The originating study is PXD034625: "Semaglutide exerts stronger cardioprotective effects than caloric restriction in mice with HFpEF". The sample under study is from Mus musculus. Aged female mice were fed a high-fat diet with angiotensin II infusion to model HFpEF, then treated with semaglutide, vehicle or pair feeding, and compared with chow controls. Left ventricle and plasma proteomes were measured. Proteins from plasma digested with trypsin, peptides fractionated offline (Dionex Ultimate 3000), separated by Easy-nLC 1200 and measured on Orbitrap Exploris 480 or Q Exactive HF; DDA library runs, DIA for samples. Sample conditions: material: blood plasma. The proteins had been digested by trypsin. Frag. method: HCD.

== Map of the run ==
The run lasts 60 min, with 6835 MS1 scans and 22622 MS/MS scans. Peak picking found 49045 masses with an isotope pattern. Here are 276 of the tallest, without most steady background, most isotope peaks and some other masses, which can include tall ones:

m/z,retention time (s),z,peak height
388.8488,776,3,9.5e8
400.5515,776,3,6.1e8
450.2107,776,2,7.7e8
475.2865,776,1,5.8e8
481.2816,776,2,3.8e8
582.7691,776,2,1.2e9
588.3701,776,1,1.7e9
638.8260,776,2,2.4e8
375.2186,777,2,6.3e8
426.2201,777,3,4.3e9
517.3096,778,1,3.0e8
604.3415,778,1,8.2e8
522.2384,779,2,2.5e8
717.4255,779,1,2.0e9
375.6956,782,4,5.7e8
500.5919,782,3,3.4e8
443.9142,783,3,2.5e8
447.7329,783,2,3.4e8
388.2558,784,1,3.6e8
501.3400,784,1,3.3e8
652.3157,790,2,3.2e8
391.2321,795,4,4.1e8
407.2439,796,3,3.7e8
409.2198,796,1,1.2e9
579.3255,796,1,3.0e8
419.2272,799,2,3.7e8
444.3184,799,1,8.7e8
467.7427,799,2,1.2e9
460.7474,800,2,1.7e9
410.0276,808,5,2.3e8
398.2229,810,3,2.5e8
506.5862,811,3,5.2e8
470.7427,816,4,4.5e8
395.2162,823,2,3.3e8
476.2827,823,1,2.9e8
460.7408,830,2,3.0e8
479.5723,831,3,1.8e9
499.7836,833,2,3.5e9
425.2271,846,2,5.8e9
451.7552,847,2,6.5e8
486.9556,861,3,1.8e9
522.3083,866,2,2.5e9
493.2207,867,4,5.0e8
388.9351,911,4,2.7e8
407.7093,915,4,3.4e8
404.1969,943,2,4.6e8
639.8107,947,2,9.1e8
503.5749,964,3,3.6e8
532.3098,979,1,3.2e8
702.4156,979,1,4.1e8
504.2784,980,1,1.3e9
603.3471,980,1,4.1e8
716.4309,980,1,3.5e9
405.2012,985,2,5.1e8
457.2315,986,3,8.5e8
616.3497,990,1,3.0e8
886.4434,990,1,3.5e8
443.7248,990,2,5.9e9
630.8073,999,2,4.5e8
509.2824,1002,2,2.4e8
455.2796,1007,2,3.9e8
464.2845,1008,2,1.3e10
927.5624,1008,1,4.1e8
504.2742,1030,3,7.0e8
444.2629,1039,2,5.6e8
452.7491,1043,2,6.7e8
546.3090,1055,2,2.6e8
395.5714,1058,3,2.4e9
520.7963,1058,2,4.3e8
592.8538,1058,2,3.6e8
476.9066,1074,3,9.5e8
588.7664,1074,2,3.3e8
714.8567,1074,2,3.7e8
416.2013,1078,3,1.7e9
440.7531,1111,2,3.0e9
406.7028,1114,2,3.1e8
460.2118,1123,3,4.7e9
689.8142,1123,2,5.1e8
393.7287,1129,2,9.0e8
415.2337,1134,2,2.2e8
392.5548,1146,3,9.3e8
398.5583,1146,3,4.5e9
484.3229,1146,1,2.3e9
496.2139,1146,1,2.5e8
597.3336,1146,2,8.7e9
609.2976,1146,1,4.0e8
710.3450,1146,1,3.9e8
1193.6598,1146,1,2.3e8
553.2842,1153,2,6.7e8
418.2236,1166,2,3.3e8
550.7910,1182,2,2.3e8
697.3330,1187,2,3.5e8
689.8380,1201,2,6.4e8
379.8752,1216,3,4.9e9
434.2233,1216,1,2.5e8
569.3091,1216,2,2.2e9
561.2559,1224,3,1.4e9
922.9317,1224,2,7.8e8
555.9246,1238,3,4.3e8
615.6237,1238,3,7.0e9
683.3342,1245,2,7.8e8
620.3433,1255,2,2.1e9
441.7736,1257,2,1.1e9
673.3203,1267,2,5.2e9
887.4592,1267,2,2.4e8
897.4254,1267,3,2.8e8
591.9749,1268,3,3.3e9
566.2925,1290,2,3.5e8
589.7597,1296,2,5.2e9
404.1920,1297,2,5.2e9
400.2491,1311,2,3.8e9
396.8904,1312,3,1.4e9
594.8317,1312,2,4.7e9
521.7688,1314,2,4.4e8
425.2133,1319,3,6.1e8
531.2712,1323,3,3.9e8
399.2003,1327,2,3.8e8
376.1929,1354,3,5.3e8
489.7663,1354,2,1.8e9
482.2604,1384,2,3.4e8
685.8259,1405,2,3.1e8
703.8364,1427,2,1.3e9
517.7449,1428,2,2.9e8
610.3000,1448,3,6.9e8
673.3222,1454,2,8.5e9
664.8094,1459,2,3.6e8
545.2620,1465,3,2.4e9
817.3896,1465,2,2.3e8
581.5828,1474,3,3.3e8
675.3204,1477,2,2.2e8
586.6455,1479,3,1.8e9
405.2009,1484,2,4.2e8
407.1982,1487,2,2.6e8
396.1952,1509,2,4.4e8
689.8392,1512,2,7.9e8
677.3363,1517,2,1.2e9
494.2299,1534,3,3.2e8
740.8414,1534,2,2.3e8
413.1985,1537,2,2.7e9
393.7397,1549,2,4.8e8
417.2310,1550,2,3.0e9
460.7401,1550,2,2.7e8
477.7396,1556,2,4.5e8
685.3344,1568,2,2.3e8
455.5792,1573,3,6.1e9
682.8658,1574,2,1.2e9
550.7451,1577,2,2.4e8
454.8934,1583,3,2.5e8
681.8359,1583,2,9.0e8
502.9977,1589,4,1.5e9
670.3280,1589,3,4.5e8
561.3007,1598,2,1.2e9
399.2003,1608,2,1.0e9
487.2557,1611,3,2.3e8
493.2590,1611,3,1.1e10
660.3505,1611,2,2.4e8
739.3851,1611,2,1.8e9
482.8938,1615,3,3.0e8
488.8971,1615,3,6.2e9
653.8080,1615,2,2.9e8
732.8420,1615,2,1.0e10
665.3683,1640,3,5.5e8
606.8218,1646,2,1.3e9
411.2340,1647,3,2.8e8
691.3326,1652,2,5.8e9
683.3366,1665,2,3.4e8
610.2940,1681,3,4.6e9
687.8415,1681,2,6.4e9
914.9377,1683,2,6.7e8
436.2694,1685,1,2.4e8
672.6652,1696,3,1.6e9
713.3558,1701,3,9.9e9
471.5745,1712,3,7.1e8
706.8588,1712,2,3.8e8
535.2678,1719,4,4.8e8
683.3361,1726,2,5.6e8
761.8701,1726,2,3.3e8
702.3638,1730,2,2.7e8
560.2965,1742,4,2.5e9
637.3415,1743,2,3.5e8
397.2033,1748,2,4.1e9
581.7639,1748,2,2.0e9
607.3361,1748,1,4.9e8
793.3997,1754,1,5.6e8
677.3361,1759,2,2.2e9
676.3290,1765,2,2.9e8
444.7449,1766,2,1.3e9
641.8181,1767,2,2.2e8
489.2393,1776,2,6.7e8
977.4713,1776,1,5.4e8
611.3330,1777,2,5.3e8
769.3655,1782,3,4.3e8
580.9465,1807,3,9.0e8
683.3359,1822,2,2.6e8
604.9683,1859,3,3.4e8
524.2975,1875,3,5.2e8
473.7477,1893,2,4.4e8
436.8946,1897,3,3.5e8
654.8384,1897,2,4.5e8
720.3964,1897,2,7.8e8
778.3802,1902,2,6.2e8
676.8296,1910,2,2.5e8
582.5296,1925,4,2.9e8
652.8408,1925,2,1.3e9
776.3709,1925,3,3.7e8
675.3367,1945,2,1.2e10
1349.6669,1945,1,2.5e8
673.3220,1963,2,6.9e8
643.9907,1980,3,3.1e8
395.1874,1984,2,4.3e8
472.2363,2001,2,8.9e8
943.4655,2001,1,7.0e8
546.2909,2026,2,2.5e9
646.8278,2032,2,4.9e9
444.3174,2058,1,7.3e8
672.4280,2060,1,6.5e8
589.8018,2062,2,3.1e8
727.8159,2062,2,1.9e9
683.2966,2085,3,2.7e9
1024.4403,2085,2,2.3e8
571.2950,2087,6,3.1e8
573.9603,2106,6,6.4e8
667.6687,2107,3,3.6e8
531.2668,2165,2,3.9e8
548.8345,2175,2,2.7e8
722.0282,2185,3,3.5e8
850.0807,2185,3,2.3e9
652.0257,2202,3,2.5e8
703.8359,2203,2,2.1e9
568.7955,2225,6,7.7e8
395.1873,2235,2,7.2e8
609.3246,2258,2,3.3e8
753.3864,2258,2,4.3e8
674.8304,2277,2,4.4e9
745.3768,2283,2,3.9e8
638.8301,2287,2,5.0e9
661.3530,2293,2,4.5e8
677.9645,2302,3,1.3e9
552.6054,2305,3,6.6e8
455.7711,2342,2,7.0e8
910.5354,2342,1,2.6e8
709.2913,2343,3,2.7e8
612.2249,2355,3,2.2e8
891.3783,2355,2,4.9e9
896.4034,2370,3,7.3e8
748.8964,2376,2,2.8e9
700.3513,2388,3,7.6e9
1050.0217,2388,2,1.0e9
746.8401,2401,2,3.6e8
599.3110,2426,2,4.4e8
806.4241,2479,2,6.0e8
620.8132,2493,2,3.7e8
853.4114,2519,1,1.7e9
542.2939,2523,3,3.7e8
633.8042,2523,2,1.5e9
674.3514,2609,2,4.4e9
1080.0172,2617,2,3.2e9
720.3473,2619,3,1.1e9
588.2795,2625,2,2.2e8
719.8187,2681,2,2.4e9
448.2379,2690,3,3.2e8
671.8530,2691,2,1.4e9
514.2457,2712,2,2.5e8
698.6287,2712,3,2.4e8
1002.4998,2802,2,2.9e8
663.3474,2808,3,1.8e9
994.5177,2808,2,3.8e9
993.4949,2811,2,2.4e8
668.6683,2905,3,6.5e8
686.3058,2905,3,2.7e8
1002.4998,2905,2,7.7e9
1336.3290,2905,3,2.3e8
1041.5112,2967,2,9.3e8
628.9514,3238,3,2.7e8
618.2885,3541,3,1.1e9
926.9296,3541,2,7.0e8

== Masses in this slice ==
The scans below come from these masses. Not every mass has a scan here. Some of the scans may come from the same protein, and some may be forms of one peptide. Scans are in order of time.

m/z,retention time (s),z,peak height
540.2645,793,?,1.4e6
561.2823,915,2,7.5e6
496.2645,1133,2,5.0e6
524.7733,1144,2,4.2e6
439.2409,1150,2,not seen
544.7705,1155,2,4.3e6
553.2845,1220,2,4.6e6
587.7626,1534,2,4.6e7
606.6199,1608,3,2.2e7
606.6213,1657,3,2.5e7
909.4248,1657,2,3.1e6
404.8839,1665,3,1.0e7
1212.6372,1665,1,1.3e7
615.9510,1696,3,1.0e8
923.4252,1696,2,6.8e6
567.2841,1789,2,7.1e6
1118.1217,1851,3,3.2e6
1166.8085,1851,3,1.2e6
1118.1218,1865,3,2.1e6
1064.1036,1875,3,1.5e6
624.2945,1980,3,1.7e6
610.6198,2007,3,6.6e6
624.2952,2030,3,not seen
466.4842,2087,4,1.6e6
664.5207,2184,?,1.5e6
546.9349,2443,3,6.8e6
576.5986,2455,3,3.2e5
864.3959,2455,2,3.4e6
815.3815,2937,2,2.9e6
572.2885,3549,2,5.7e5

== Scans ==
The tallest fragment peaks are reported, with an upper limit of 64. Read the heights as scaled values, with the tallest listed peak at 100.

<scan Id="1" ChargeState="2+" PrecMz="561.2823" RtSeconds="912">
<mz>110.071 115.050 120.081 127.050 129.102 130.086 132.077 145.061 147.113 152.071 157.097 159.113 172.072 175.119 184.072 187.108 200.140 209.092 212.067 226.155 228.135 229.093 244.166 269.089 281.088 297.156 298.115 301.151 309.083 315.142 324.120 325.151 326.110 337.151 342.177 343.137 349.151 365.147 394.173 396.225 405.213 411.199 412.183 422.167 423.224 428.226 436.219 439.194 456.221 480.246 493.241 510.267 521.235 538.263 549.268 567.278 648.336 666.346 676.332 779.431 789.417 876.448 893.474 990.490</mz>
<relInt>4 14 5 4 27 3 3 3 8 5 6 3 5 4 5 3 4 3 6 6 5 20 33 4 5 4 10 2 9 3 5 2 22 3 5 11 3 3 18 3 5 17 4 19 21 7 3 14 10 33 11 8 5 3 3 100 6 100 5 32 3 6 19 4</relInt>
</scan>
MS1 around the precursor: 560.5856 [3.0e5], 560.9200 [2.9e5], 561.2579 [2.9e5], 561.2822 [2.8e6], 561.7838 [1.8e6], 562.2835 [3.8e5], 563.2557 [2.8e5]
Annotated peaks: -
Top candidate: not identified

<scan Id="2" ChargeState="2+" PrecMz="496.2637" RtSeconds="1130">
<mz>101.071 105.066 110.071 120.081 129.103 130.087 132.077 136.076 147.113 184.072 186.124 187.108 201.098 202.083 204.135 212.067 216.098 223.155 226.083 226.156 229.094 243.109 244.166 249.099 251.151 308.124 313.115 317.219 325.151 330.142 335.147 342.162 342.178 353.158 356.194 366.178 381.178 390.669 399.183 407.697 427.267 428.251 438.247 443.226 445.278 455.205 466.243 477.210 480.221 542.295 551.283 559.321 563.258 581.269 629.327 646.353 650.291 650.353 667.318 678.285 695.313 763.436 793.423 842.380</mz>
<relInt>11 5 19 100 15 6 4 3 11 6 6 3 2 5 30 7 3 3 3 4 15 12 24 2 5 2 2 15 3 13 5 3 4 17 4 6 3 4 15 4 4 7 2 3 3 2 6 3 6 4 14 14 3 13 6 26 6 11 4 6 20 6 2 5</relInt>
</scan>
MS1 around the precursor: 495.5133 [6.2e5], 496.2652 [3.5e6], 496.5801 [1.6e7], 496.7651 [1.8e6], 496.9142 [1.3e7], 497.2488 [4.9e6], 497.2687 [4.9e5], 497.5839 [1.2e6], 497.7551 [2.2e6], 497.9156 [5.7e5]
Annotated peaks: 129.103 (y1-H2O) | 130.087 (y1-NH3) | 136.076 (imm(Y)) | 147.113 (y1) | 201.098 (a2) | 212.067 (b2-NH3) | 226.156 (y2-H2O) | 229.094 (b2) | 244.166 (y2) | 325.151 (b3-NH3) | 342.178 (b3) | 551.283 (y5) | 650.353 (y6) | 763.436 (y7)
Top candidate: NNLVSGYPK
Probability: 99%

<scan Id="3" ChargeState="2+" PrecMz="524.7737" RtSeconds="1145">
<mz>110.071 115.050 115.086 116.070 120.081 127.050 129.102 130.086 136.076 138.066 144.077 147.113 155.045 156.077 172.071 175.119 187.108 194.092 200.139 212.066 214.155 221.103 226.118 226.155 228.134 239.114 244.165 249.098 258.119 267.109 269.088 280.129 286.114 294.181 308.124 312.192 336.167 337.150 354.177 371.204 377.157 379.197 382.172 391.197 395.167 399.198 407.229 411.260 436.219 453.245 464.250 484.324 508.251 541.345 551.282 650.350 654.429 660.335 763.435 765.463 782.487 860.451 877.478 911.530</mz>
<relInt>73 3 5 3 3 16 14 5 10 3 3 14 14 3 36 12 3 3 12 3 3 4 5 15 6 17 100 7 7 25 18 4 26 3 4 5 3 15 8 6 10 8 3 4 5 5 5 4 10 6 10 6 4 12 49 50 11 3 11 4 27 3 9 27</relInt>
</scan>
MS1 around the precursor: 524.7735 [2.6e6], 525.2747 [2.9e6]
Relative to scan 2, this peptide measures about 57.02 Da heavier. The peaks in common include that scan's y1, y2, y5, y6 and y7. Shifted by that mass: that scan's b2 to 286.114 (b3 here), b3 to 399.198 (b4 here).
Annotated peaks: 129.102 (y1-H2O) | 130.086 (y1-NH3) | 136.076 (imm(Y)) | 144.077 (a2) | 147.113 (y1) | 155.045 (b2-NH3) | 172.071 (b2) | 187.108 (VS internal) | 200.139 (NL-CO internal) | 226.155 (y2-H2O) | 228.134 (NL internal) | 244.165 (y2) | 258.119 (a3) | 269.088 (b3-NH3) | 286.114 (b3) | 308.124 (SGY internal) | 371.204 (a4) | 382.172 (b4-NH3) | 399.198 (b4) | 407.229 (y3) | 464.250 (y4) | 551.282 (y5) | 650.350 (y6) | 763.435 (y7) | 860.451 (y8-NH3) | 877.478 (y8)
Top candidate: GNNLVSGYPK
Probability: 99%

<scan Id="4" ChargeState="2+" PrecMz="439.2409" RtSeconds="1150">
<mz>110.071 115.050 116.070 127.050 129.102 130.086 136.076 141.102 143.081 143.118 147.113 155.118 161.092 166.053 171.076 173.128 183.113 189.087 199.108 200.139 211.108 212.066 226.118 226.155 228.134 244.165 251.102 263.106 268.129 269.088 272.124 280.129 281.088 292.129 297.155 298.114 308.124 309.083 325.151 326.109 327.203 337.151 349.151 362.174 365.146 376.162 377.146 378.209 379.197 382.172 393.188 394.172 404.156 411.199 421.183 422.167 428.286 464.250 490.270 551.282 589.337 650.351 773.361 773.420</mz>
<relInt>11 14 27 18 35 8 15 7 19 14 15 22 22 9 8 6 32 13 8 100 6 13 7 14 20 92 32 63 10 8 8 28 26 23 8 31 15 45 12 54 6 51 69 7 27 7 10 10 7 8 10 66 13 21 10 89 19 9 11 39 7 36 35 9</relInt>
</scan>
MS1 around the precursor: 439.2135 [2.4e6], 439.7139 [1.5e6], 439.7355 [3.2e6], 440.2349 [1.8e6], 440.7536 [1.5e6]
Against scan 2, the neutral mass is about 114.05 Da lighter. Recurring here: that scan's y1, y2, y5 and y6. Shifted by that mass: scan 2's b3 to 228.134 (b2 here).
Annotated peaks: 129.102 (y1-H2O) | 130.086 (y1-NH3) | 136.076 (imm(Y)) | 147.113 (y1) | 200.139 (a2) | 211.108 (b2-NH3) | 226.155 (y2-H2O) | 228.134 (b2) | 244.165 (y2) | 308.124 (SGY internal) | 327.203 (b3) | 464.250 (y4) | 551.282 (y5) | 650.351 (y6)
Top candidate: NLVSGYPK
Probability: 99%

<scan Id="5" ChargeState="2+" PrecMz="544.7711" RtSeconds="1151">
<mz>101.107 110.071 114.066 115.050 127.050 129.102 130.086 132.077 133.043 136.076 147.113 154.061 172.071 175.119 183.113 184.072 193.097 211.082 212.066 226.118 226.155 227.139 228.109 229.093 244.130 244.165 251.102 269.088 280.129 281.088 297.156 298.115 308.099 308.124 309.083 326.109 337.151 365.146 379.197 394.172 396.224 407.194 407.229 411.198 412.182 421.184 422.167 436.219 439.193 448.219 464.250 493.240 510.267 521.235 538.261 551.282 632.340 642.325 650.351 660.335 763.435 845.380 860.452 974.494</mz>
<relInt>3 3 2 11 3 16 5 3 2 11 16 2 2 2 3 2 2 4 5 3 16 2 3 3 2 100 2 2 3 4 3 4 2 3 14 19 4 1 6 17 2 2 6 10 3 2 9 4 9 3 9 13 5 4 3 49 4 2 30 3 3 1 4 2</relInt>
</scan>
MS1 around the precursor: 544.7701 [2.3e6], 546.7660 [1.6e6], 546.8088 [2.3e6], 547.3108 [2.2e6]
Compared with scan 3, the neutral mass is about 39.99 Da heavier. Recurring here: that scan's y1, y2, y3, y4, y5, y6 and y7. Moved by the same mass: that scan's b3 to 326.109 (b4 here), b4 to 439.193 (b5 here).
Annotated peaks: 101.107 (imm(K)) | 115.050 (b2) | 129.102 (y1-H2O) | 130.086 (y1-NH3) | 136.076 (imm(Y)) | 147.113 (y1) | 172.071 (GN internal) | 211.082 (b3-H2O) | 212.066 (b3-NH3) | 226.118 (VSG-H2O internal) | 226.155 (y2-H2O) | 227.139 (y2-NH3) | 229.093 (b3) | 244.130 (VSG internal) | 244.165 (y2) | 269.088 (GNN[Ammonia-loss] internal) | 298.115 (a4) | 308.099 (b4-H2O) | 308.124 (SGY internal) | 309.083 (b4-NH3) | 326.109 (b4) | 407.194 (VSGY internal) | 407.229 (y3) | 411.198 (a5) | 421.184 (b5-H2O) | 422.167 (b5-NH3) | 439.193 (b5) | 464.250 (y4) | 510.267 (a6) | 521.235 (b6-NH3) | 538.261 (b6) | 551.282 (y5) | 632.340 (y6-H2O) | 650.351 (y6) | 763.435 (y7) | 845.380 (b9) | 860.452 (y8) | 974.494 (y9)
Top candidate: GGNN[Ammonia-loss]LVSGYPK
Probability: 75%

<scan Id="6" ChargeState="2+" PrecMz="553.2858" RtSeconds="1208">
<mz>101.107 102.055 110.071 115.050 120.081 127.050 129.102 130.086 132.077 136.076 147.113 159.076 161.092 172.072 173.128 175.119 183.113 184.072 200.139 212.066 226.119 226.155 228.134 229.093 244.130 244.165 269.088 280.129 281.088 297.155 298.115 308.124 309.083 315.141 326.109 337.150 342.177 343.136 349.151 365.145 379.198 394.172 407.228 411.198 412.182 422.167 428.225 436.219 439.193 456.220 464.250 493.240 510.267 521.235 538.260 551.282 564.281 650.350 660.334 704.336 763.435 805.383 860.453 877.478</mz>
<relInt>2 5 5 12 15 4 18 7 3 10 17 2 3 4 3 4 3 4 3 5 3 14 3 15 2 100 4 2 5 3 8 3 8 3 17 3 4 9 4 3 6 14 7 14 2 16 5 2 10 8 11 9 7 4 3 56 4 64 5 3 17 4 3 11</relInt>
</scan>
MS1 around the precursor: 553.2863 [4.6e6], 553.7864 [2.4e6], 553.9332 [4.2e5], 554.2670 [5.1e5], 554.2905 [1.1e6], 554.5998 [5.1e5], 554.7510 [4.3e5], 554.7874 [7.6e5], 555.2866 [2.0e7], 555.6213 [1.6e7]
Relative to scan 3, this peptide measures about 57.02 Da heavier. Shared peaks include that scan's y1, y2, y3, y4, y5, y6, y7 and y8. Shifted by that mass: that scan's b2 to 229.093 (b3 here), b3 to 343.136 (b4 here), b4 to 456.220 (b5 here).
Annotated peaks: 101.107 (imm(K)) | 115.050 (b2) | 129.102 (y1-H2O) | 130.086 (y1-NH3) | 136.076 (imm(Y)) | 147.113 (y1) | 172.072 (GN internal) | 200.139 (NL-CO internal) | 212.066 (b3-NH3) | 226.119 (VSG-H2O internal) | 226.155 (y2-H2O) | 228.134 (NL internal) | 229.093 (b3) | 244.130 (VSG internal) | 244.165 (y2) | 308.124 (SGY internal) | 315.141 (a4) | 326.109 (b4-NH3) | 342.177 (NNL internal) | 343.136 (b4) | 407.228 (y3) | 428.225 (a5) | 439.193 (b5-NH3) | 456.220 (b5) | 464.250 (y4) | 538.260 (b6-NH3) | 551.282 (y5) | 650.350 (y6) | 763.435 (y7) | 860.453 (y8-NH3) | 877.478 (y8)
Top candidate: GGNNLVSGYPK
Probability: 99%

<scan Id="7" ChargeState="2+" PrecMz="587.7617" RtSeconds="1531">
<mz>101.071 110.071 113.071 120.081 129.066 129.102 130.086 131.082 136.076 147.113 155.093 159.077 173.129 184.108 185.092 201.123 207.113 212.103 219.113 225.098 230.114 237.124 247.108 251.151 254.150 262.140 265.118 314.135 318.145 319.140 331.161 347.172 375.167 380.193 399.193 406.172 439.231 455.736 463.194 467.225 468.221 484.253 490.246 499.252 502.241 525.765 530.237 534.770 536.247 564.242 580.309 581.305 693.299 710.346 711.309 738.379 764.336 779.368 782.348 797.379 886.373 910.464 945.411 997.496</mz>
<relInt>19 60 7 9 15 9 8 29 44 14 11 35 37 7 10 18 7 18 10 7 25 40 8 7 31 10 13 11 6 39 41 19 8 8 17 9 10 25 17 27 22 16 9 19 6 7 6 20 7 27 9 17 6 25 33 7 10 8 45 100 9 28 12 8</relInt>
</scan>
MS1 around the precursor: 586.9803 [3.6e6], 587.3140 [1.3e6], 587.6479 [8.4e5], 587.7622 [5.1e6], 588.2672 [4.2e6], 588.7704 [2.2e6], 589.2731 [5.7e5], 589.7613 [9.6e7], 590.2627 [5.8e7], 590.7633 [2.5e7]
Annotated peaks: 101.071 (a2) | 110.071 (imm(H)) | 120.081 (imm(F)) | 129.066 (b2) | 136.076 (imm(Y)) | 212.103 (b3-H2O) | 230.114 (b3) | 319.140 (y2) | 375.167 (b4-H2O) | 406.172 (y3) | 463.194 (y4) | 564.242 (y5) | 693.299 (y6-H2O) | 711.309 (y6) | 764.336 (y7-H2O) | 782.348 (y7) | 945.411 (y8)
Top candidate: GATYAFTGSHY
Probability: 99%

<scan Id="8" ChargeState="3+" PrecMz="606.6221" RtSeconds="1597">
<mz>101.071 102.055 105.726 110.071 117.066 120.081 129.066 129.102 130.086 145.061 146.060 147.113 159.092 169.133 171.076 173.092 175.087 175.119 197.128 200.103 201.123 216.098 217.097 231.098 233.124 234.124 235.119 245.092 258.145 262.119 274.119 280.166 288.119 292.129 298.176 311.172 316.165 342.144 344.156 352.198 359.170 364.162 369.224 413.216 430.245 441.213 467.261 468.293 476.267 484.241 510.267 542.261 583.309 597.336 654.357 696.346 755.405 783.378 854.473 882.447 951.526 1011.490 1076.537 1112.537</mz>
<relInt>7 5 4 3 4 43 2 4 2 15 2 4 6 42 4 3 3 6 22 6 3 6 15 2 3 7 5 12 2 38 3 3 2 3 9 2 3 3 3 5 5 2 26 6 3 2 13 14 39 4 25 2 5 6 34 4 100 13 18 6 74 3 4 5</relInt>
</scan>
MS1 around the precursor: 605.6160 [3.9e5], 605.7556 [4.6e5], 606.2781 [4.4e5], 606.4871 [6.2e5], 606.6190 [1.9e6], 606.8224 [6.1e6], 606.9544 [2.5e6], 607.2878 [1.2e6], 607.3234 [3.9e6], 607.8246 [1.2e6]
Annotated peaks: 101.071 (imm(Q)) | 102.055 (imm(E)) | 110.071 (imm(H)) | 117.066 (a2) | 129.102 (y1-H2O) | 130.086 (y1-NH3) | 145.061 (b2) | 147.113 (y1) | 159.092 (imm(W)) | 216.098 (b3) | 258.145 (y2-H2O) | 344.156 (b4) | 413.216 (y3) | 510.267 (y4) | 696.346 (y5) | 783.378 (y6) | 882.447 (y7) | 1011.490 (y8) | 1112.537 (y9)
Top candidate: SGAQATW[Trp->Kynurenin]TEVSWPHEK
Probability: 40%

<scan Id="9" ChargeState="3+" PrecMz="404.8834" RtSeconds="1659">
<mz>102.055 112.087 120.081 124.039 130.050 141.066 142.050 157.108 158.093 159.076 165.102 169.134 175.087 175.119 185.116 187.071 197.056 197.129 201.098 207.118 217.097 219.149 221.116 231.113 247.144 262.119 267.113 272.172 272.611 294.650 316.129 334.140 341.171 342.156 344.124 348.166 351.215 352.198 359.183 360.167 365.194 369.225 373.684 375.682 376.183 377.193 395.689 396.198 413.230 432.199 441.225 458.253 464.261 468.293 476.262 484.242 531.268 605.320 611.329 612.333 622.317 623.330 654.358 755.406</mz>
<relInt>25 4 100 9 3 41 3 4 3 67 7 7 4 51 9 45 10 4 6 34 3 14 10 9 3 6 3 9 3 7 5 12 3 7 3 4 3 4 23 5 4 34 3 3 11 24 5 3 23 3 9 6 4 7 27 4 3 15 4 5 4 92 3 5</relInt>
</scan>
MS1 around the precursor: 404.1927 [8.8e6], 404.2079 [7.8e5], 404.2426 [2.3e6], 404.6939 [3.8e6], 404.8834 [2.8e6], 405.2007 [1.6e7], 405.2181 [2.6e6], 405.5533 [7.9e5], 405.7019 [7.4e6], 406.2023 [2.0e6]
Annotated peaks: 102.055 (imm(E)) | 112.087 (imm(R-NH3)) | 120.081 (imm(F)) | 157.108 (y1-H2O) | 158.093 (y1-NH3) | 175.119 (y1) | 185.116 (y3 2+) | 262.119 (b2) | 272.172 (y2) | 351.215 (y3-H2O) | 352.198 (y3-NH3) | 369.225 (y3) | 468.293 (y4) | 476.262 (y9 2+) | 484.242 (PVTGE internal) | 654.358 (y6) | 755.406 (y7)
Top candidate: FNPVTGEVPPR
Probability: 99%

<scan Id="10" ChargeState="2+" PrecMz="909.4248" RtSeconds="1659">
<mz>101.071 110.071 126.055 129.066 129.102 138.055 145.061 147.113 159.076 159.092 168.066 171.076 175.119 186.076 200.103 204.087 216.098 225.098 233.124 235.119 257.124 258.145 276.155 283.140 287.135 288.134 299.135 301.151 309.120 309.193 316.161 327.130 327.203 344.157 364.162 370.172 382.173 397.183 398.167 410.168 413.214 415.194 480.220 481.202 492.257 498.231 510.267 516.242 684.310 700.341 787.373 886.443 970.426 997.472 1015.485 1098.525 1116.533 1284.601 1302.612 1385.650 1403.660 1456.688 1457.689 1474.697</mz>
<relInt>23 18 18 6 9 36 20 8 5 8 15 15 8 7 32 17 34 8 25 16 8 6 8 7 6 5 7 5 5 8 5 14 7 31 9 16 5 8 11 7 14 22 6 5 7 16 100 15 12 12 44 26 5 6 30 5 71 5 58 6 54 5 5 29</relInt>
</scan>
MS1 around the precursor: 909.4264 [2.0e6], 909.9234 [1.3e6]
Annotated peaks: 101.071 (imm(Q)) | 110.071 (imm(H)) | 129.066 (GA internal) | 129.102 (y1-H2O) | 145.061 (b2) | 147.113 (y1) | 159.092 (imm(W)) | 200.103 (AQ internal) | 216.098 (b3) | 235.119 (PH internal) | 257.124 (GAQ internal) | 258.145 (y2-H2O) | 276.155 (y2) | 283.140 (QAT-H2O internal) | 288.134 (TW internal) | 301.151 (QAT internal) | 316.161 (a4) | 327.130 (b4-NH3) | 344.157 (b4) | 364.162 (PHE internal) | 397.183 (b5-H2O) | 398.167 (b5-NH3) | 413.214 (y3) | 415.194 (b5) | 492.257 (y4-H2O) | 498.231 (b6-H2O) | 510.267 (y4) | 516.242 (b6) | 684.310 (b7-H2O) | 700.341 (y5) | 787.373 (y6) | 886.443 (y7) | 997.472 (y8-H2O) | 1015.485 (y8) | 1098.525 (y9-H2O) | 1116.533 (y9) | 1284.601 (y10-H2O) | 1302.612 (y10) | 1385.650 (y11-H2O) | 1403.660 (y11) | 1456.688 (y12-H2O) | 1457.689 (y12-H2O M+1) | 1474.697 (y12)
Top candidate: SGAQATWTEVSW[Trp->Kynurenin]PHEK
Probability: 90%

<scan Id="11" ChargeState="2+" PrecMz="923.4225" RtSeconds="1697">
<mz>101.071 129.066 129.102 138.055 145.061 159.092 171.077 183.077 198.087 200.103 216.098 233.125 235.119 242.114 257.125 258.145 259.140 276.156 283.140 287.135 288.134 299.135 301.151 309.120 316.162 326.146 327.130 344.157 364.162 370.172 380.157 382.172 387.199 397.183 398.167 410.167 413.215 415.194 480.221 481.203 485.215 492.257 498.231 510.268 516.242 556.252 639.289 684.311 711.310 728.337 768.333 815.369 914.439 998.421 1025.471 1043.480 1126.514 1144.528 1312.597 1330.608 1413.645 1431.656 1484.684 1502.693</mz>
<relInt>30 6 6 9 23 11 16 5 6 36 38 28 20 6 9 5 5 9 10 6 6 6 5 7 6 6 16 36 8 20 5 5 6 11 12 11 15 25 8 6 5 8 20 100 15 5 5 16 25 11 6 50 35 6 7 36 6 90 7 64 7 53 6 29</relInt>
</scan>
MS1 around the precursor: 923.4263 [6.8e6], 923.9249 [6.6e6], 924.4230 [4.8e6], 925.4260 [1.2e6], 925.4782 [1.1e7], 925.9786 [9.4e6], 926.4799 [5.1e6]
Relative to scan 10, this peptide measures about 28.00 Da heavier. Recurring here: that scan's b2, b3, b4, b5, b6, y2, y3 and y4. Shifted by that mass: that scan's y5 to 728.337, y6 to 815.369, y7 to 914.439, y8 to 1043.480, y9 to 1144.528.
Annotated peaks: 101.071 (imm(Q)) | 129.066 (GA internal) | 129.102 (y1-H2O) | 145.061 (b2) | 159.092 (imm(W)) | 198.087 (b3-H2O) | 200.103 (AQ internal) | 216.098 (b3) | 235.119 (PH internal) | 257.125 (GAQ internal) | 258.145 (y2-H2O) | 276.156 (y2) | 283.140 (QAT-H2O internal) | 288.134 (TW internal) | 301.151 (QAT internal) | 316.162 (a4) | 326.146 (b4-H2O) | 327.130 (b4-NH3) | 344.157 (b4) | 364.162 (PHE internal) | 387.199 (a5) | 397.183 (b5-H2O) | 398.167 (b5-NH3) | 413.215 (y3) | 415.194 (b5) | 492.257 (y4-H2O) | 498.231 (b6-H2O) | 510.268 (y4) | 516.242 (b6) | 684.311 (b7-H2O) | 711.310 (y5-NH3) | 728.337 (y5) | 815.369 (y6) | 914.439 (y7) | 1025.471 (y8-H2O) | 1043.480 (y8) | 1126.514 (y9-H2O) | 1144.528 (y9) | 1312.597 (y10-H2O) | 1330.608 (y10) | 1413.645 (y11-H2O) | 1431.656 (y11) | 1484.684 (y12-H2O) | 1502.693 (y12)
Top candidate: SGAQATWTEVSW[Dioxidation]PHEK
Probability: 90%

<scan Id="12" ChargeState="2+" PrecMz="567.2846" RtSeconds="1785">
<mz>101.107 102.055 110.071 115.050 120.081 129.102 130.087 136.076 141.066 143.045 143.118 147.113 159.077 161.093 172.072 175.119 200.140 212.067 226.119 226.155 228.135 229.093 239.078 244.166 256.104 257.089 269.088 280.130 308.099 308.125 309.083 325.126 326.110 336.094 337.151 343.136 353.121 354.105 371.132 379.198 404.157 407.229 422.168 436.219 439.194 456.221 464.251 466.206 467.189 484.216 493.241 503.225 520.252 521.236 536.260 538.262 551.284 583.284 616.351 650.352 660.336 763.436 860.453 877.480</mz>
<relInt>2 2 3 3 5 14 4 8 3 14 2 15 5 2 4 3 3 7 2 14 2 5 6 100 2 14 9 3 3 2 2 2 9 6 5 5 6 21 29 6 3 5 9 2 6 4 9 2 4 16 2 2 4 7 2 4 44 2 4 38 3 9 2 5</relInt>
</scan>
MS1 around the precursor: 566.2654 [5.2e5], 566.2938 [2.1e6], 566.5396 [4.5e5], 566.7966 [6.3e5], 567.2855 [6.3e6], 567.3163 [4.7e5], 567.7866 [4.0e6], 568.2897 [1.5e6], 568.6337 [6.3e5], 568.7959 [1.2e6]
Compared with scan 6, the neutral mass is about 28.00 Da heavier. The peaks in common include scan 6's y1, y2, y3, y4, y5, y6, y7 and y8. Moved by the same mass: scan 6's b2 to 143.045, b3 to 257.089, b4 to 371.132, b5 to 484.216.
Annotated peaks: 101.107 (imm(K)) | 115.050 (a2) | 129.102 (y1-H2O) | 130.087 (y1-NH3) | 136.076 (imm(Y)) | 143.045 (b2) | 147.113 (y1) | 172.072 (GN internal) | 200.140 (NL-CO internal) | 226.155 (y2-H2O) | 228.135 (NL internal) | 229.093 (a3) | 239.078 (b3-H2O) | 244.166 (y2) | 257.089 (b3) | 308.125 (SGY internal) | 343.136 (a4) | 353.121 (b4-H2O) | 354.105 (b4-NH3) | 371.132 (b4) | 407.229 (y3) | 456.221 (a5) | 464.251 (y4) | 466.206 (b5-H2O) | 467.189 (b5-NH3) | 484.216 (b5) | 551.284 (y5) | 583.284 (b6) | 650.352 (y6) | 763.436 (y7) | 860.453 (y8-NH3) | 877.480 (y8)
Top candidate: [Formyl]-GGNNLVSGYPK
Probability: 75%

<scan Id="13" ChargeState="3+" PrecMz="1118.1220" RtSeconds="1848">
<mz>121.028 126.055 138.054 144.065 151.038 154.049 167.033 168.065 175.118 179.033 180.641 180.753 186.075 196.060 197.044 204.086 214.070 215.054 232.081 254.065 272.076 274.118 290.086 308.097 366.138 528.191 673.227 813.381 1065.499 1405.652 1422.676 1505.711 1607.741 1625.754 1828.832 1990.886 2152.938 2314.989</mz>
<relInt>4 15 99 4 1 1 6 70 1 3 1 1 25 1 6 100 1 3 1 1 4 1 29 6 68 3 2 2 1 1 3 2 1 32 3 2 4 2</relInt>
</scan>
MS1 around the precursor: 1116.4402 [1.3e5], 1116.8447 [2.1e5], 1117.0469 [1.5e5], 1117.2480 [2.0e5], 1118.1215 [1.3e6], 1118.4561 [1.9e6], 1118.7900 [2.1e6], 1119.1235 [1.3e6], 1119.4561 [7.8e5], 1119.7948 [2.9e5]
Annotated peaks: -
Top candidate: no peptide assigned

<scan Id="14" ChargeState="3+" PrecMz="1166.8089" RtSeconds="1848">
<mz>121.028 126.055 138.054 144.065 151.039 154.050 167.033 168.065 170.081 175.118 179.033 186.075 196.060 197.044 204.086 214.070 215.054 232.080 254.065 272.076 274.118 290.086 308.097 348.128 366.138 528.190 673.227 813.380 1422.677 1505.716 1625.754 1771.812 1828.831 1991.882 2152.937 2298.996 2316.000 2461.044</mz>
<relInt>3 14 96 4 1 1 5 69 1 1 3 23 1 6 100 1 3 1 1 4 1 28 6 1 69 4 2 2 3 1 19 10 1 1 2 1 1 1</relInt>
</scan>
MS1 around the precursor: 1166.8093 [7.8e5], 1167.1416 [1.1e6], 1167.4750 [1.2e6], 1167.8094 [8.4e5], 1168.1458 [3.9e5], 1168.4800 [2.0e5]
Annotated peaks: -
Top candidate: no confident match

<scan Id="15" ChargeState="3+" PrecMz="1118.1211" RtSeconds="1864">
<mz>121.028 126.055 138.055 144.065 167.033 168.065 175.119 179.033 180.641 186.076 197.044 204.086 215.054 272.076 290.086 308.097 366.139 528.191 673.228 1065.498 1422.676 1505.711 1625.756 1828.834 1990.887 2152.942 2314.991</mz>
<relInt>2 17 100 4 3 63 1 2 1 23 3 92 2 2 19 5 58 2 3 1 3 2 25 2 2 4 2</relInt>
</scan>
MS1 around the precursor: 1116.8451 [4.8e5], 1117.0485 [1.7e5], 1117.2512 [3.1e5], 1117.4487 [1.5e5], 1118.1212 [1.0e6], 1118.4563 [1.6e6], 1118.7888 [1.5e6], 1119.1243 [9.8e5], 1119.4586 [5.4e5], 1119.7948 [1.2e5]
Annotated peaks: -
Top candidate: none found

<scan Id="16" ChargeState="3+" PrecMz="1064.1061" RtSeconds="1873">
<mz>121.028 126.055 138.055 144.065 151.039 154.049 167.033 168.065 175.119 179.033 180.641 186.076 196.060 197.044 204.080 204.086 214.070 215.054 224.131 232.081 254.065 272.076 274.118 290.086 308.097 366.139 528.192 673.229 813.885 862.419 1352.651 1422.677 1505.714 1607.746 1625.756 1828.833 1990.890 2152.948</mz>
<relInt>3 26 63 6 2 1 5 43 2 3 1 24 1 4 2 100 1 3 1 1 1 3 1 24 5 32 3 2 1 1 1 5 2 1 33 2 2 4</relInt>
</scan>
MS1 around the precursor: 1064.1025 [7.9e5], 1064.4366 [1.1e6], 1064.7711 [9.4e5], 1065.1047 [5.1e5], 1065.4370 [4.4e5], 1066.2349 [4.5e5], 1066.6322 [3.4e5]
Annotated peaks: 138.055 (HexNAc fragment oxonium) | 144.065 (HexNAc fragment oxonium) | 168.065 (HexNAc-2H2O oxonium) | 175.119 (y1) | 186.076 (HexNAc-H2O oxonium) | 204.086 (HexNAc oxonium) | 274.118 (b2) | 290.086 (NeuGc-H2O oxonium) | 308.097 (NeuGc oxonium) | 366.139 (HexHexNAc oxonium) | 528.192 (Hex2HexNAc oxonium) | 862.419 (y8) | 1422.677 (Y0) | 1625.756 (Y1) | 1828.833 (Y2) | 1990.890 (Y3) | 2152.948 (Y4)
Top candidate: SWSTVGN[Glycan:HexNAc4Hex4NeuGc1]C[Carbamidomethyl]TAALR
Probability: 90%

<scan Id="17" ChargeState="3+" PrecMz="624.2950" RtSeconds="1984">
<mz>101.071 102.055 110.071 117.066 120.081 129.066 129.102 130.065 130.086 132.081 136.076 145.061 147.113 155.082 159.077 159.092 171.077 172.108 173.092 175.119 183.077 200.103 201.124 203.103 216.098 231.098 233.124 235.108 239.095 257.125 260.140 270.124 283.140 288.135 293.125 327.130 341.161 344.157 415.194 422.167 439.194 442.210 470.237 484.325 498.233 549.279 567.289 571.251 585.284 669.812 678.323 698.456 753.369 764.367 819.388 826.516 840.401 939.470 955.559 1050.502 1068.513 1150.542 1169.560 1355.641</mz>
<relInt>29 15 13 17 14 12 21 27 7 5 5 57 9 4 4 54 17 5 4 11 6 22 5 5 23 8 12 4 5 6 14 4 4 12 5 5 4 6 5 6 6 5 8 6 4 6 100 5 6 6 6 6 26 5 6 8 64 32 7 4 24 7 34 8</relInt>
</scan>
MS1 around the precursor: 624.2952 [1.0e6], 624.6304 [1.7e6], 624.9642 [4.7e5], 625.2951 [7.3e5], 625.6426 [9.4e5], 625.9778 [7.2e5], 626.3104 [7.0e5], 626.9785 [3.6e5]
Compared with scan 11, this peptide measures about 25.03 Da heavier. Recurring here: scan 11's b2, b3, b4 and b5. Moved by the same mass: that scan's y5 to 753.369, y6 to 840.401, y7 to 939.470, y8 to 1068.513, y9 to 1169.560.
Annotated peaks: 101.071 (imm(Q)) | 102.055 (imm(E)) | 110.071 (imm(H)) | 117.066 (a2) | 129.066 (GA internal) | 129.102 (y1-H2O) | 130.086 (y1-NH3) | 145.061 (b2) | 147.113 (y1) | 155.082 (AT-H2O internal) | 159.092 (imm(W)) | 172.108 (AQ-CO internal) | 173.092 (AT internal) | 200.103 (AQ internal) | 203.103 (TE-CO internal) | 216.098 (b3) | 231.098 (TE internal) | 257.125 (GAQ internal) | 260.140 (TW-CO internal) | 270.124 (TW-H2O internal) | 288.135 (TW internal) | 327.130 (b4-NH3) | 344.157 (b4) | 415.194 (b5) | 470.237 (y3) | 498.233 (b6-H2O) | 549.279 (y4-H2O) | 567.289 (y4) | 585.284 (y9 2+) | 669.812 (y10-NH3 2+) | 678.323 (y10 2+) | 753.369 (y5) | 764.367 (y12 2+) | 819.388 (y13-H2O 2+) | 840.401 (y6) | 939.470 (y7) | 1050.502 (y8-H2O) | 1068.513 (y8) | 1169.560 (y9) | 1355.641 (y10)
Top candidate: SGAQATWTEVSWPH[Carbamidomethyl]EK
Probability: 55%
Could also be: SGAQATWTEVSWPHE[Carbamidomethyl]K, probability 15%

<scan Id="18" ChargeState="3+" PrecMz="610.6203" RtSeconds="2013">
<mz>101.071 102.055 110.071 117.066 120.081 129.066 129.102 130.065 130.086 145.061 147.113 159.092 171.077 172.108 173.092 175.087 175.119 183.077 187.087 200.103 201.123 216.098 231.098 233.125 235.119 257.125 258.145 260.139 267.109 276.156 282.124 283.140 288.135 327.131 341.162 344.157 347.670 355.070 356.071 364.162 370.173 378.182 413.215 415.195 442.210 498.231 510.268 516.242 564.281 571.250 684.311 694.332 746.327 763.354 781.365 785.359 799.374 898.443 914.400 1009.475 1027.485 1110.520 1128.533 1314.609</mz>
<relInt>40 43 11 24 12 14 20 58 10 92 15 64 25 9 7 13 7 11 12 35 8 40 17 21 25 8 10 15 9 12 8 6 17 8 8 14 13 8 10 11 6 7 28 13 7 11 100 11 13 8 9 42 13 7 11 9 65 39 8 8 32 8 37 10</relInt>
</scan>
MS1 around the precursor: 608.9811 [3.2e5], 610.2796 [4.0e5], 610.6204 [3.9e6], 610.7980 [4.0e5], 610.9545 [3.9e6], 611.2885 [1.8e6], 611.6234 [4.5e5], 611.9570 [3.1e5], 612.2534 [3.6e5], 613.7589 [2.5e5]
Relative to scan 10, the neutral mass is about 12.00 Da heavier. Shared peaks include scan 10's b3, b4, b5, b6, y1, y2, y3 and y4. Moved by the same mass: scan 10's y6 to 799.374, y7 to 898.443, y8 to 1027.485, y9 to 1128.533, y10 to 1314.609.
Annotated peaks: 101.071 (imm(Q)) | 102.055 (imm(E)) | 110.071 (imm(H)) | 117.066 (a2) | 129.066 (GA internal) | 129.102 (y1-H2O) | 130.086 (y1-NH3) | 145.061 (b2) | 147.113 (y1) | 159.092 (imm(W)) | 172.108 (AQ-CO internal) | 173.092 (AT internal) | 200.103 (AQ internal) | 216.098 (b3) | 231.098 (TE internal) | 235.119 (PH internal) | 257.125 (GAQ internal) | 258.145 (y2-H2O) | 260.139 (TW-CO internal) | 267.109 (HE internal) | 276.156 (y2) | 288.135 (TW internal) | 327.131 (b4-NH3) | 344.157 (b4) | 347.670 (y5-H2O 2+) | 364.162 (PHE internal) | 413.215 (y3) | 415.195 (b5) | 498.231 (b6-H2O) | 510.268 (y4) | 516.242 (b6) | 684.311 (b7-H2O) | 694.332 (y5-H2O) | 781.365 (y6-H2O) | 785.359 (b8-H2O) | 799.374 (y6) | 898.443 (y7) | 914.400 (b9-H2O) | 1009.475 (y8-H2O) | 1027.485 (y8) | 1110.520 (y9-H2O) | 1128.533 (y9) | 1314.609 (y10)
Top candidate: SGAQATWTEVSW[Oxidation]PHEK
Probability: 75%

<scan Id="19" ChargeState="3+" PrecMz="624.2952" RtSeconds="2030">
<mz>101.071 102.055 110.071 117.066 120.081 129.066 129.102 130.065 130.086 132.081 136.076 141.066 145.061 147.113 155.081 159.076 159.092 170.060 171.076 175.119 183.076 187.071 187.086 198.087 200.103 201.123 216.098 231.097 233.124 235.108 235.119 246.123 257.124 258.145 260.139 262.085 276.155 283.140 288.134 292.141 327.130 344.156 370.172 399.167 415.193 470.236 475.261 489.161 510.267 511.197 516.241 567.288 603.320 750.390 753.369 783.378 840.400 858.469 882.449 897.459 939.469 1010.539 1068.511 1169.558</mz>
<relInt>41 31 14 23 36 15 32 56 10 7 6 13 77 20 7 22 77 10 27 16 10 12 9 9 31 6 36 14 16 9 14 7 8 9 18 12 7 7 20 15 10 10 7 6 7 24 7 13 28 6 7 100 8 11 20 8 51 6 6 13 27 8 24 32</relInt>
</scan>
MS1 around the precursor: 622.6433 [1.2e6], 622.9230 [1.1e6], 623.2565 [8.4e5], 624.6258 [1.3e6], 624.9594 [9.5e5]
Compared with scan 11, this peptide measures about 25.03 Da heavier. Shared peaks include that scan's b2, b3, b4, b5, b6 and y2. Moved by the same mass: scan 11's y5 to 753.369, y6 to 840.400, y7 to 939.469, y8 to 1068.511, y9 to 1169.558.
Annotated peaks: 101.071 (imm(Q)) | 102.055 (imm(E)) | 110.071 (imm(H)) | 117.066 (a2) | 129.066 (GA internal) | 129.102 (y1-H2O) | 130.086 (y1-NH3) | 145.061 (b2) | 147.113 (y1) | 159.092 (imm(W)) | 198.087 (b3-H2O) | 200.103 (AQ internal) | 216.098 (b3) | 231.097 (TE internal) | 257.124 (GAQ internal) | 258.145 (y2-H2O) | 260.139 (TW-CO internal) | 276.155 (y2) | 288.134 (TW internal) | 292.141 (PH[Carbamidomethyl] internal) | 327.130 (b4-NH3) | 344.156 (b4) | 415.193 (b5) | 470.236 (y3) | 516.241 (b6) | 567.288 (y4) | 753.369 (y5) | 840.400 (y6) | 939.469 (y7) | 1068.511 (y8) | 1169.558 (y9)
Top candidate: SGAQATWTEVSWPH[Carbamidomethyl]EK
Probability: 75%

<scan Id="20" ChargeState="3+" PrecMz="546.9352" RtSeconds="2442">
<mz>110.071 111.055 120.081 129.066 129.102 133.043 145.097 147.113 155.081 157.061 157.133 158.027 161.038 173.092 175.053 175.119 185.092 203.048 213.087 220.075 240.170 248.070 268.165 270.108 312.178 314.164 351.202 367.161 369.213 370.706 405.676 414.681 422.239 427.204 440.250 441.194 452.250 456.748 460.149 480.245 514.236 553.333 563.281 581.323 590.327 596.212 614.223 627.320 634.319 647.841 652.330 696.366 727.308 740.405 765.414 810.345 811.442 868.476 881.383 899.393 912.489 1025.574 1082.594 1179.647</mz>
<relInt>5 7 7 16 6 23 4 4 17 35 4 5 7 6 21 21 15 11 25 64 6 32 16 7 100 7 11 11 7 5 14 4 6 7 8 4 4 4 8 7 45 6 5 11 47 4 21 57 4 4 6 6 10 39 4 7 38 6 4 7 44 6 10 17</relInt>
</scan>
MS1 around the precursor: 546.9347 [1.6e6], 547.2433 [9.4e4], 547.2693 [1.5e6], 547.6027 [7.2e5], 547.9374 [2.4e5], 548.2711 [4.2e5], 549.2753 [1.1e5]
Annotated peaks: 110.071 (imm(H)) | 133.043 (a1) | 145.097 (TA-CO internal) | 155.081 (PG internal) | 173.092 (TA internal) | 175.119 (y1) | 185.092 (SP internal) | 213.087 (PD internal) | 220.075 (a2) | 248.070 (b2) | 268.165 (PGL internal) | 270.108 (DPG internal) | 312.178 (y2) | 314.164 (y5 2+) | 367.161 (PDPG internal) | 369.213 (PGLT internal) | 370.706 (y6 2+) | 427.204 (y3) | 440.250 (PGLTA internal) | 456.748 (y8 2+) | 460.149 (b4) | 480.245 (PDPGL internal) | 514.236 (y4) | 553.333 (PGLTAL internal) | 581.323 (y11-H2O 2+) | 590.327 (y11 2+) | 596.212 (b6-H2O) | 614.223 (b6) | 627.320 (y5) | 647.841 (y12 2+) | 696.366 (y13 2+) | 727.308 (b7) | 740.405 (y6) | 810.345 (b8-H2O) | 811.442 (y7) | 881.383 (b9-H2O) | 899.393 (b9) | 912.489 (y8) | 1025.574 (y9) | 1082.594 (y10) | 1179.647 (y11)
Top candidate: C[Carbamidomethyl]SPDPGLTALLSDHR
Probability: 99%

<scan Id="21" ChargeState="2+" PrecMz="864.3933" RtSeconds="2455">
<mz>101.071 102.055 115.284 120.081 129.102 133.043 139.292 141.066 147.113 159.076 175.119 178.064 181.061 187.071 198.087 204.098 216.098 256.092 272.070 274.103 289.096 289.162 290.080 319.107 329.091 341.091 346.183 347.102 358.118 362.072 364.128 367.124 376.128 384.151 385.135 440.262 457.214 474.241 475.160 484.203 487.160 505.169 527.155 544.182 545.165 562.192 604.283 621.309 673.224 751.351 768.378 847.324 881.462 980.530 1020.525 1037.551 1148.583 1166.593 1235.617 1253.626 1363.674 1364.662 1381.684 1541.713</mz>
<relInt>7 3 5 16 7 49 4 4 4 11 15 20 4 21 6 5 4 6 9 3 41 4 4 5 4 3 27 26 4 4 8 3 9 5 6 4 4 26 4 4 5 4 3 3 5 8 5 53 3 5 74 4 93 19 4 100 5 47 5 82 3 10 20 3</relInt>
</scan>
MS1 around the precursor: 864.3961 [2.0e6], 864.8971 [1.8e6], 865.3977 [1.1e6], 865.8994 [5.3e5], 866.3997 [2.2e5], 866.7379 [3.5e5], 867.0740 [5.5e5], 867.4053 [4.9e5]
Annotated peaks: 101.071 (imm(Q)) | 102.055 (imm(E)) | 120.081 (imm(F)) | 133.043 (imm(C(cam))) | 159.076 (a2) | 175.119 (y1) | 187.071 (b2) | 198.087 (QS-H2O internal) | 216.098 (QS internal) | 256.092 (SEG-H2O internal) | 272.070 (EC[Carbamidomethyl]-H2O internal) | 274.103 (SEG internal) | 289.096 (C[Carbamidomethyl]Q internal) | 289.162 (y2) | 290.080 (EC[Carbamidomethyl] internal) | 319.107 (a3) | 329.091 (b3-H2O) | 346.183 (y3) | 347.102 (b3) | 358.118 (C[Carbamidomethyl]QS-H2O internal) | 376.128 (C[Carbamidomethyl]QS internal) | 457.214 (y4-NH3) | 474.241 (y4) | 475.160 (b4) | 505.169 (EC[Carbamidomethyl]QS internal) | 544.182 (b5-H2O) | 545.165 (b5-NH3) | 562.192 (b5) | 604.283 (y5-NH3) | 621.309 (y5) | 673.224 (b6-H2O) | 751.351 (y6-NH3) | 768.378 (y6) | 847.324 (b8) | 881.462 (y7) | 980.530 (y8) | 1020.525 (y9-NH3) | 1037.551 (y9) | 1148.583 (y10-H2O) | 1166.593 (y10) | 1235.617 (y11-H2O) | 1253.626 (y11) | 1363.674 (y12-H2O) | 1364.662 (y12-NH3) | 1381.684 (y12) | 1541.713 (y13)
Top candidate: GEC[Carbamidomethyl]QSEGVLFFQGNR
Probability: 99%

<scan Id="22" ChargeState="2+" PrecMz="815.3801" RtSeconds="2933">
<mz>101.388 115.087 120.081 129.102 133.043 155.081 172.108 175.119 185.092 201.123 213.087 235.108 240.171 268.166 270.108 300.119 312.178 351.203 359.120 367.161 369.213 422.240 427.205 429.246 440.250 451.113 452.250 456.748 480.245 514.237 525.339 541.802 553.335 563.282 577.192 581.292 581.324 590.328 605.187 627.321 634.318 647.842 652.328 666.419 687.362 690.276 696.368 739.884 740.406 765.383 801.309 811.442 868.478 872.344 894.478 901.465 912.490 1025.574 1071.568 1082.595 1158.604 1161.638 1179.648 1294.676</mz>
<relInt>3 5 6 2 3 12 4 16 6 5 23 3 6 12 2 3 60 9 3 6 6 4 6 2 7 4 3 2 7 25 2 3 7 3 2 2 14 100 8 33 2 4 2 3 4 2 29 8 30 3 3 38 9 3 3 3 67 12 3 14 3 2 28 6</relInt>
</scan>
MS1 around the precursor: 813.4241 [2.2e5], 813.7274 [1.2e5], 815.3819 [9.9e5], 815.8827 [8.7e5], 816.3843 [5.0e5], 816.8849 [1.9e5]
Compared with scan 20, this peptide measures about 9.04 Da lighter. Recurring here: that scan's y8, y8 2+, y9, y10, y11, y11 2+, y12 2+ and y13 2+. Moved by the same mass: that scan's b4 to 451.113, b6 to 605.187.
Annotated peaks: 155.081 (PG internal) | 175.119 (y1) | 185.092 (SP internal) | 201.123 (LS internal) | 213.087 (PD internal) | 268.166 (PGL internal) | 270.108 (DPG internal) | 300.119 (SPD internal) | 312.178 (y2) | 367.161 (PDPG internal) | 369.213 (PGLT internal) | 427.205 (y3) | 440.250 (PGLTA internal) | 451.113 (b4) | 456.748 (y8 2+) | 480.245 (PDPGL internal) | 514.237 (y4) | 541.802 (y10 2+) | 553.335 (PGLTAL internal) | 577.192 (a6) | 581.292 (PDPGLT internal) | 581.324 (y11-H2O 2+) | 590.328 (y11 2+) | 605.187 (b6) | 627.321 (y5) | 647.842 (y12 2+) | 687.362 (y13-H2O 2+) | 696.368 (y13 2+) | 739.884 (y14 2+) | 740.406 (y6) | 801.309 (b8-H2O) | 811.442 (y7) | 872.344 (b9-H2O) | 894.478 (y8-H2O) | 912.490 (y8) | 1025.574 (y9) | 1082.595 (y10) | 1161.638 (y11-H2O) | 1179.648 (y11) | 1294.676 (y12)
Top candidate: C[Trioxidation]SPDPGLTALLSDHR
Probability: 90%

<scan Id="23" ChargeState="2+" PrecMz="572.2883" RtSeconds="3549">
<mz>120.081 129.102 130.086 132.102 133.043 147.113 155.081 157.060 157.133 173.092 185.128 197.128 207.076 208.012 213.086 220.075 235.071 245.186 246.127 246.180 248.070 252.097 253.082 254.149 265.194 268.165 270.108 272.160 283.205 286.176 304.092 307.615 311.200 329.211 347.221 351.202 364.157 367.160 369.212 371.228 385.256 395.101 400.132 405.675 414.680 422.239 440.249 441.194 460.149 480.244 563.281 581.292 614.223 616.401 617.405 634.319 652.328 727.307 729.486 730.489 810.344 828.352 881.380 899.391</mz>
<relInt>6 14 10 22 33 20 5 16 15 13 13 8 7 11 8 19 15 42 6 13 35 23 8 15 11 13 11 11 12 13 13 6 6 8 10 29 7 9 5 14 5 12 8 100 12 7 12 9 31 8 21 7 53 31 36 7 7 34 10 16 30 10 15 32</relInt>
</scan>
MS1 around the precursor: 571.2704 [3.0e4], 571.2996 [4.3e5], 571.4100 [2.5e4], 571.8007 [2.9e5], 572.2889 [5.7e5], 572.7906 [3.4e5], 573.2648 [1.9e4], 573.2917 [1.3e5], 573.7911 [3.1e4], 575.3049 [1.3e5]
Relative to scan 20, this peptide measures about 495.22 Da lighter. The peaks in common include that scan's b2, b4, b6, b7 and b9. Moved by the same mass: scan 20's y5 to 132.102 (y1 here), y6 to 245.186 (y2 here).
Annotated peaks: 132.102 (y1) | 133.043 (a1) | 220.075 (a2) | 245.186 (y2) | 248.070 (b2) | 254.149 (GLT-H2O internal) | 268.165 (PGL internal) | 270.108 (DPG internal) | 272.160 (GLT internal) | 286.176 (LTA internal) | 367.160 (PDPG internal) | 369.212 (PGLT internal) | 440.249 (PGLTA internal) | 460.149 (b4) | 480.244 (PDPGL internal) | 563.281 (precursor-H2O 2+) | 581.292 (PDPGLT internal) | 614.223 (b6) | 727.307 (b7) | 810.344 (b8-H2O) | 828.352 (b8) | 881.380 (b9-H2O) | 899.391 (b9)
Top candidate: C[Carbamidomethyl]SPDPGLTALL
Probability: 99%

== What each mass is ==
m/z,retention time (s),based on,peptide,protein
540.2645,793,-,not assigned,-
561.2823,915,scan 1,not assigned,-
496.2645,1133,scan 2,NNLVSGYPK,Hpx
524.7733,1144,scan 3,GNNLVSGYPK,Hpx
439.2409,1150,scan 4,NLVSGYPK,Hpx
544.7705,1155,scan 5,GGNN[Ammonia-loss]LVSGYPK (uncertain),"Hpx, if the peptide is right"
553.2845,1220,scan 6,GGNNLVSGYPK,Hpx
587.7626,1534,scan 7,GATYAFTGSHY,Hpx
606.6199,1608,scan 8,SGAQATW[Trp->Kynurenin]TEVSWPHEK (only a guess),"Hpx, if the peptide is right"
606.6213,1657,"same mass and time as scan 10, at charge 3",SGAQATWTEVSW[Trp->Kynurenin]PHEK,Hpx
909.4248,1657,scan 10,SGAQATWTEVSW[Trp->Kynurenin]PHEK,Hpx
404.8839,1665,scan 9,FNPVTGEVPPR,Hpx
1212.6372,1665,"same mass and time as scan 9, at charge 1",FNPVTGEVPPR,Hpx
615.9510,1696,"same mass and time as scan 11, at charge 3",SGAQATWTEVSW[Dioxidation]PHEK,Hpx
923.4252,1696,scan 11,SGAQATWTEVSW[Dioxidation]PHEK,Hpx
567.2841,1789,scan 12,[Formyl]-GGNNLVSGYPK (uncertain),"Hpx, if the peptide is right"
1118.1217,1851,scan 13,not assigned,-
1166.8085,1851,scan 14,not assigned,-
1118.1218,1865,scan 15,not assigned,-
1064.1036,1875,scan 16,SWSTVGN[Glycan:HexNAc4Hex4NeuGc1]C[Carbamidomethyl]TAALR,Hpx
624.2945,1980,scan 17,SGAQATWTEVSWPH[Carbamidomethyl]EK (uncertain),"Hpx, if the peptide is right"
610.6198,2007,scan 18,SGAQATWTEVSW[Oxidation]PHEK (uncertain),"Hpx, if the peptide is right"
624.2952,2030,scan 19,SGAQATWTEVSWPH[Carbamidomethyl]EK (uncertain),"Hpx, if the peptide is right"
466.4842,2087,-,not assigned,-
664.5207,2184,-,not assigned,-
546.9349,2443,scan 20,C[Carbamidomethyl]SPDPGLTALLSDHR,Hpx
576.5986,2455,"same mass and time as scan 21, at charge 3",GEC[Carbamidomethyl]QSEGVLFFQGNR,Hpx
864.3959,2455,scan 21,GEC[Carbamidomethyl]QSEGVLFFQGNR,Hpx
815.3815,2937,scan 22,C[Trioxidation]SPDPGLTALLSDHR,Hpx
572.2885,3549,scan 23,C[Carbamidomethyl]SPDPGLTALL,Hpx

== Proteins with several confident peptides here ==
- Scans 2, 3, 4, 6, 7, 9, 10, 11, 16, 20, 21, 22 and 23: 11 peptides of Hemopexin (Hpx, Q91X72). These scans cover residues 151-165, 180-192, 208-218, 255-280, 331-341 and 385-400 of its 460 residues. Scans 5, 8, 12, 17, 18 and 19 may belong here too.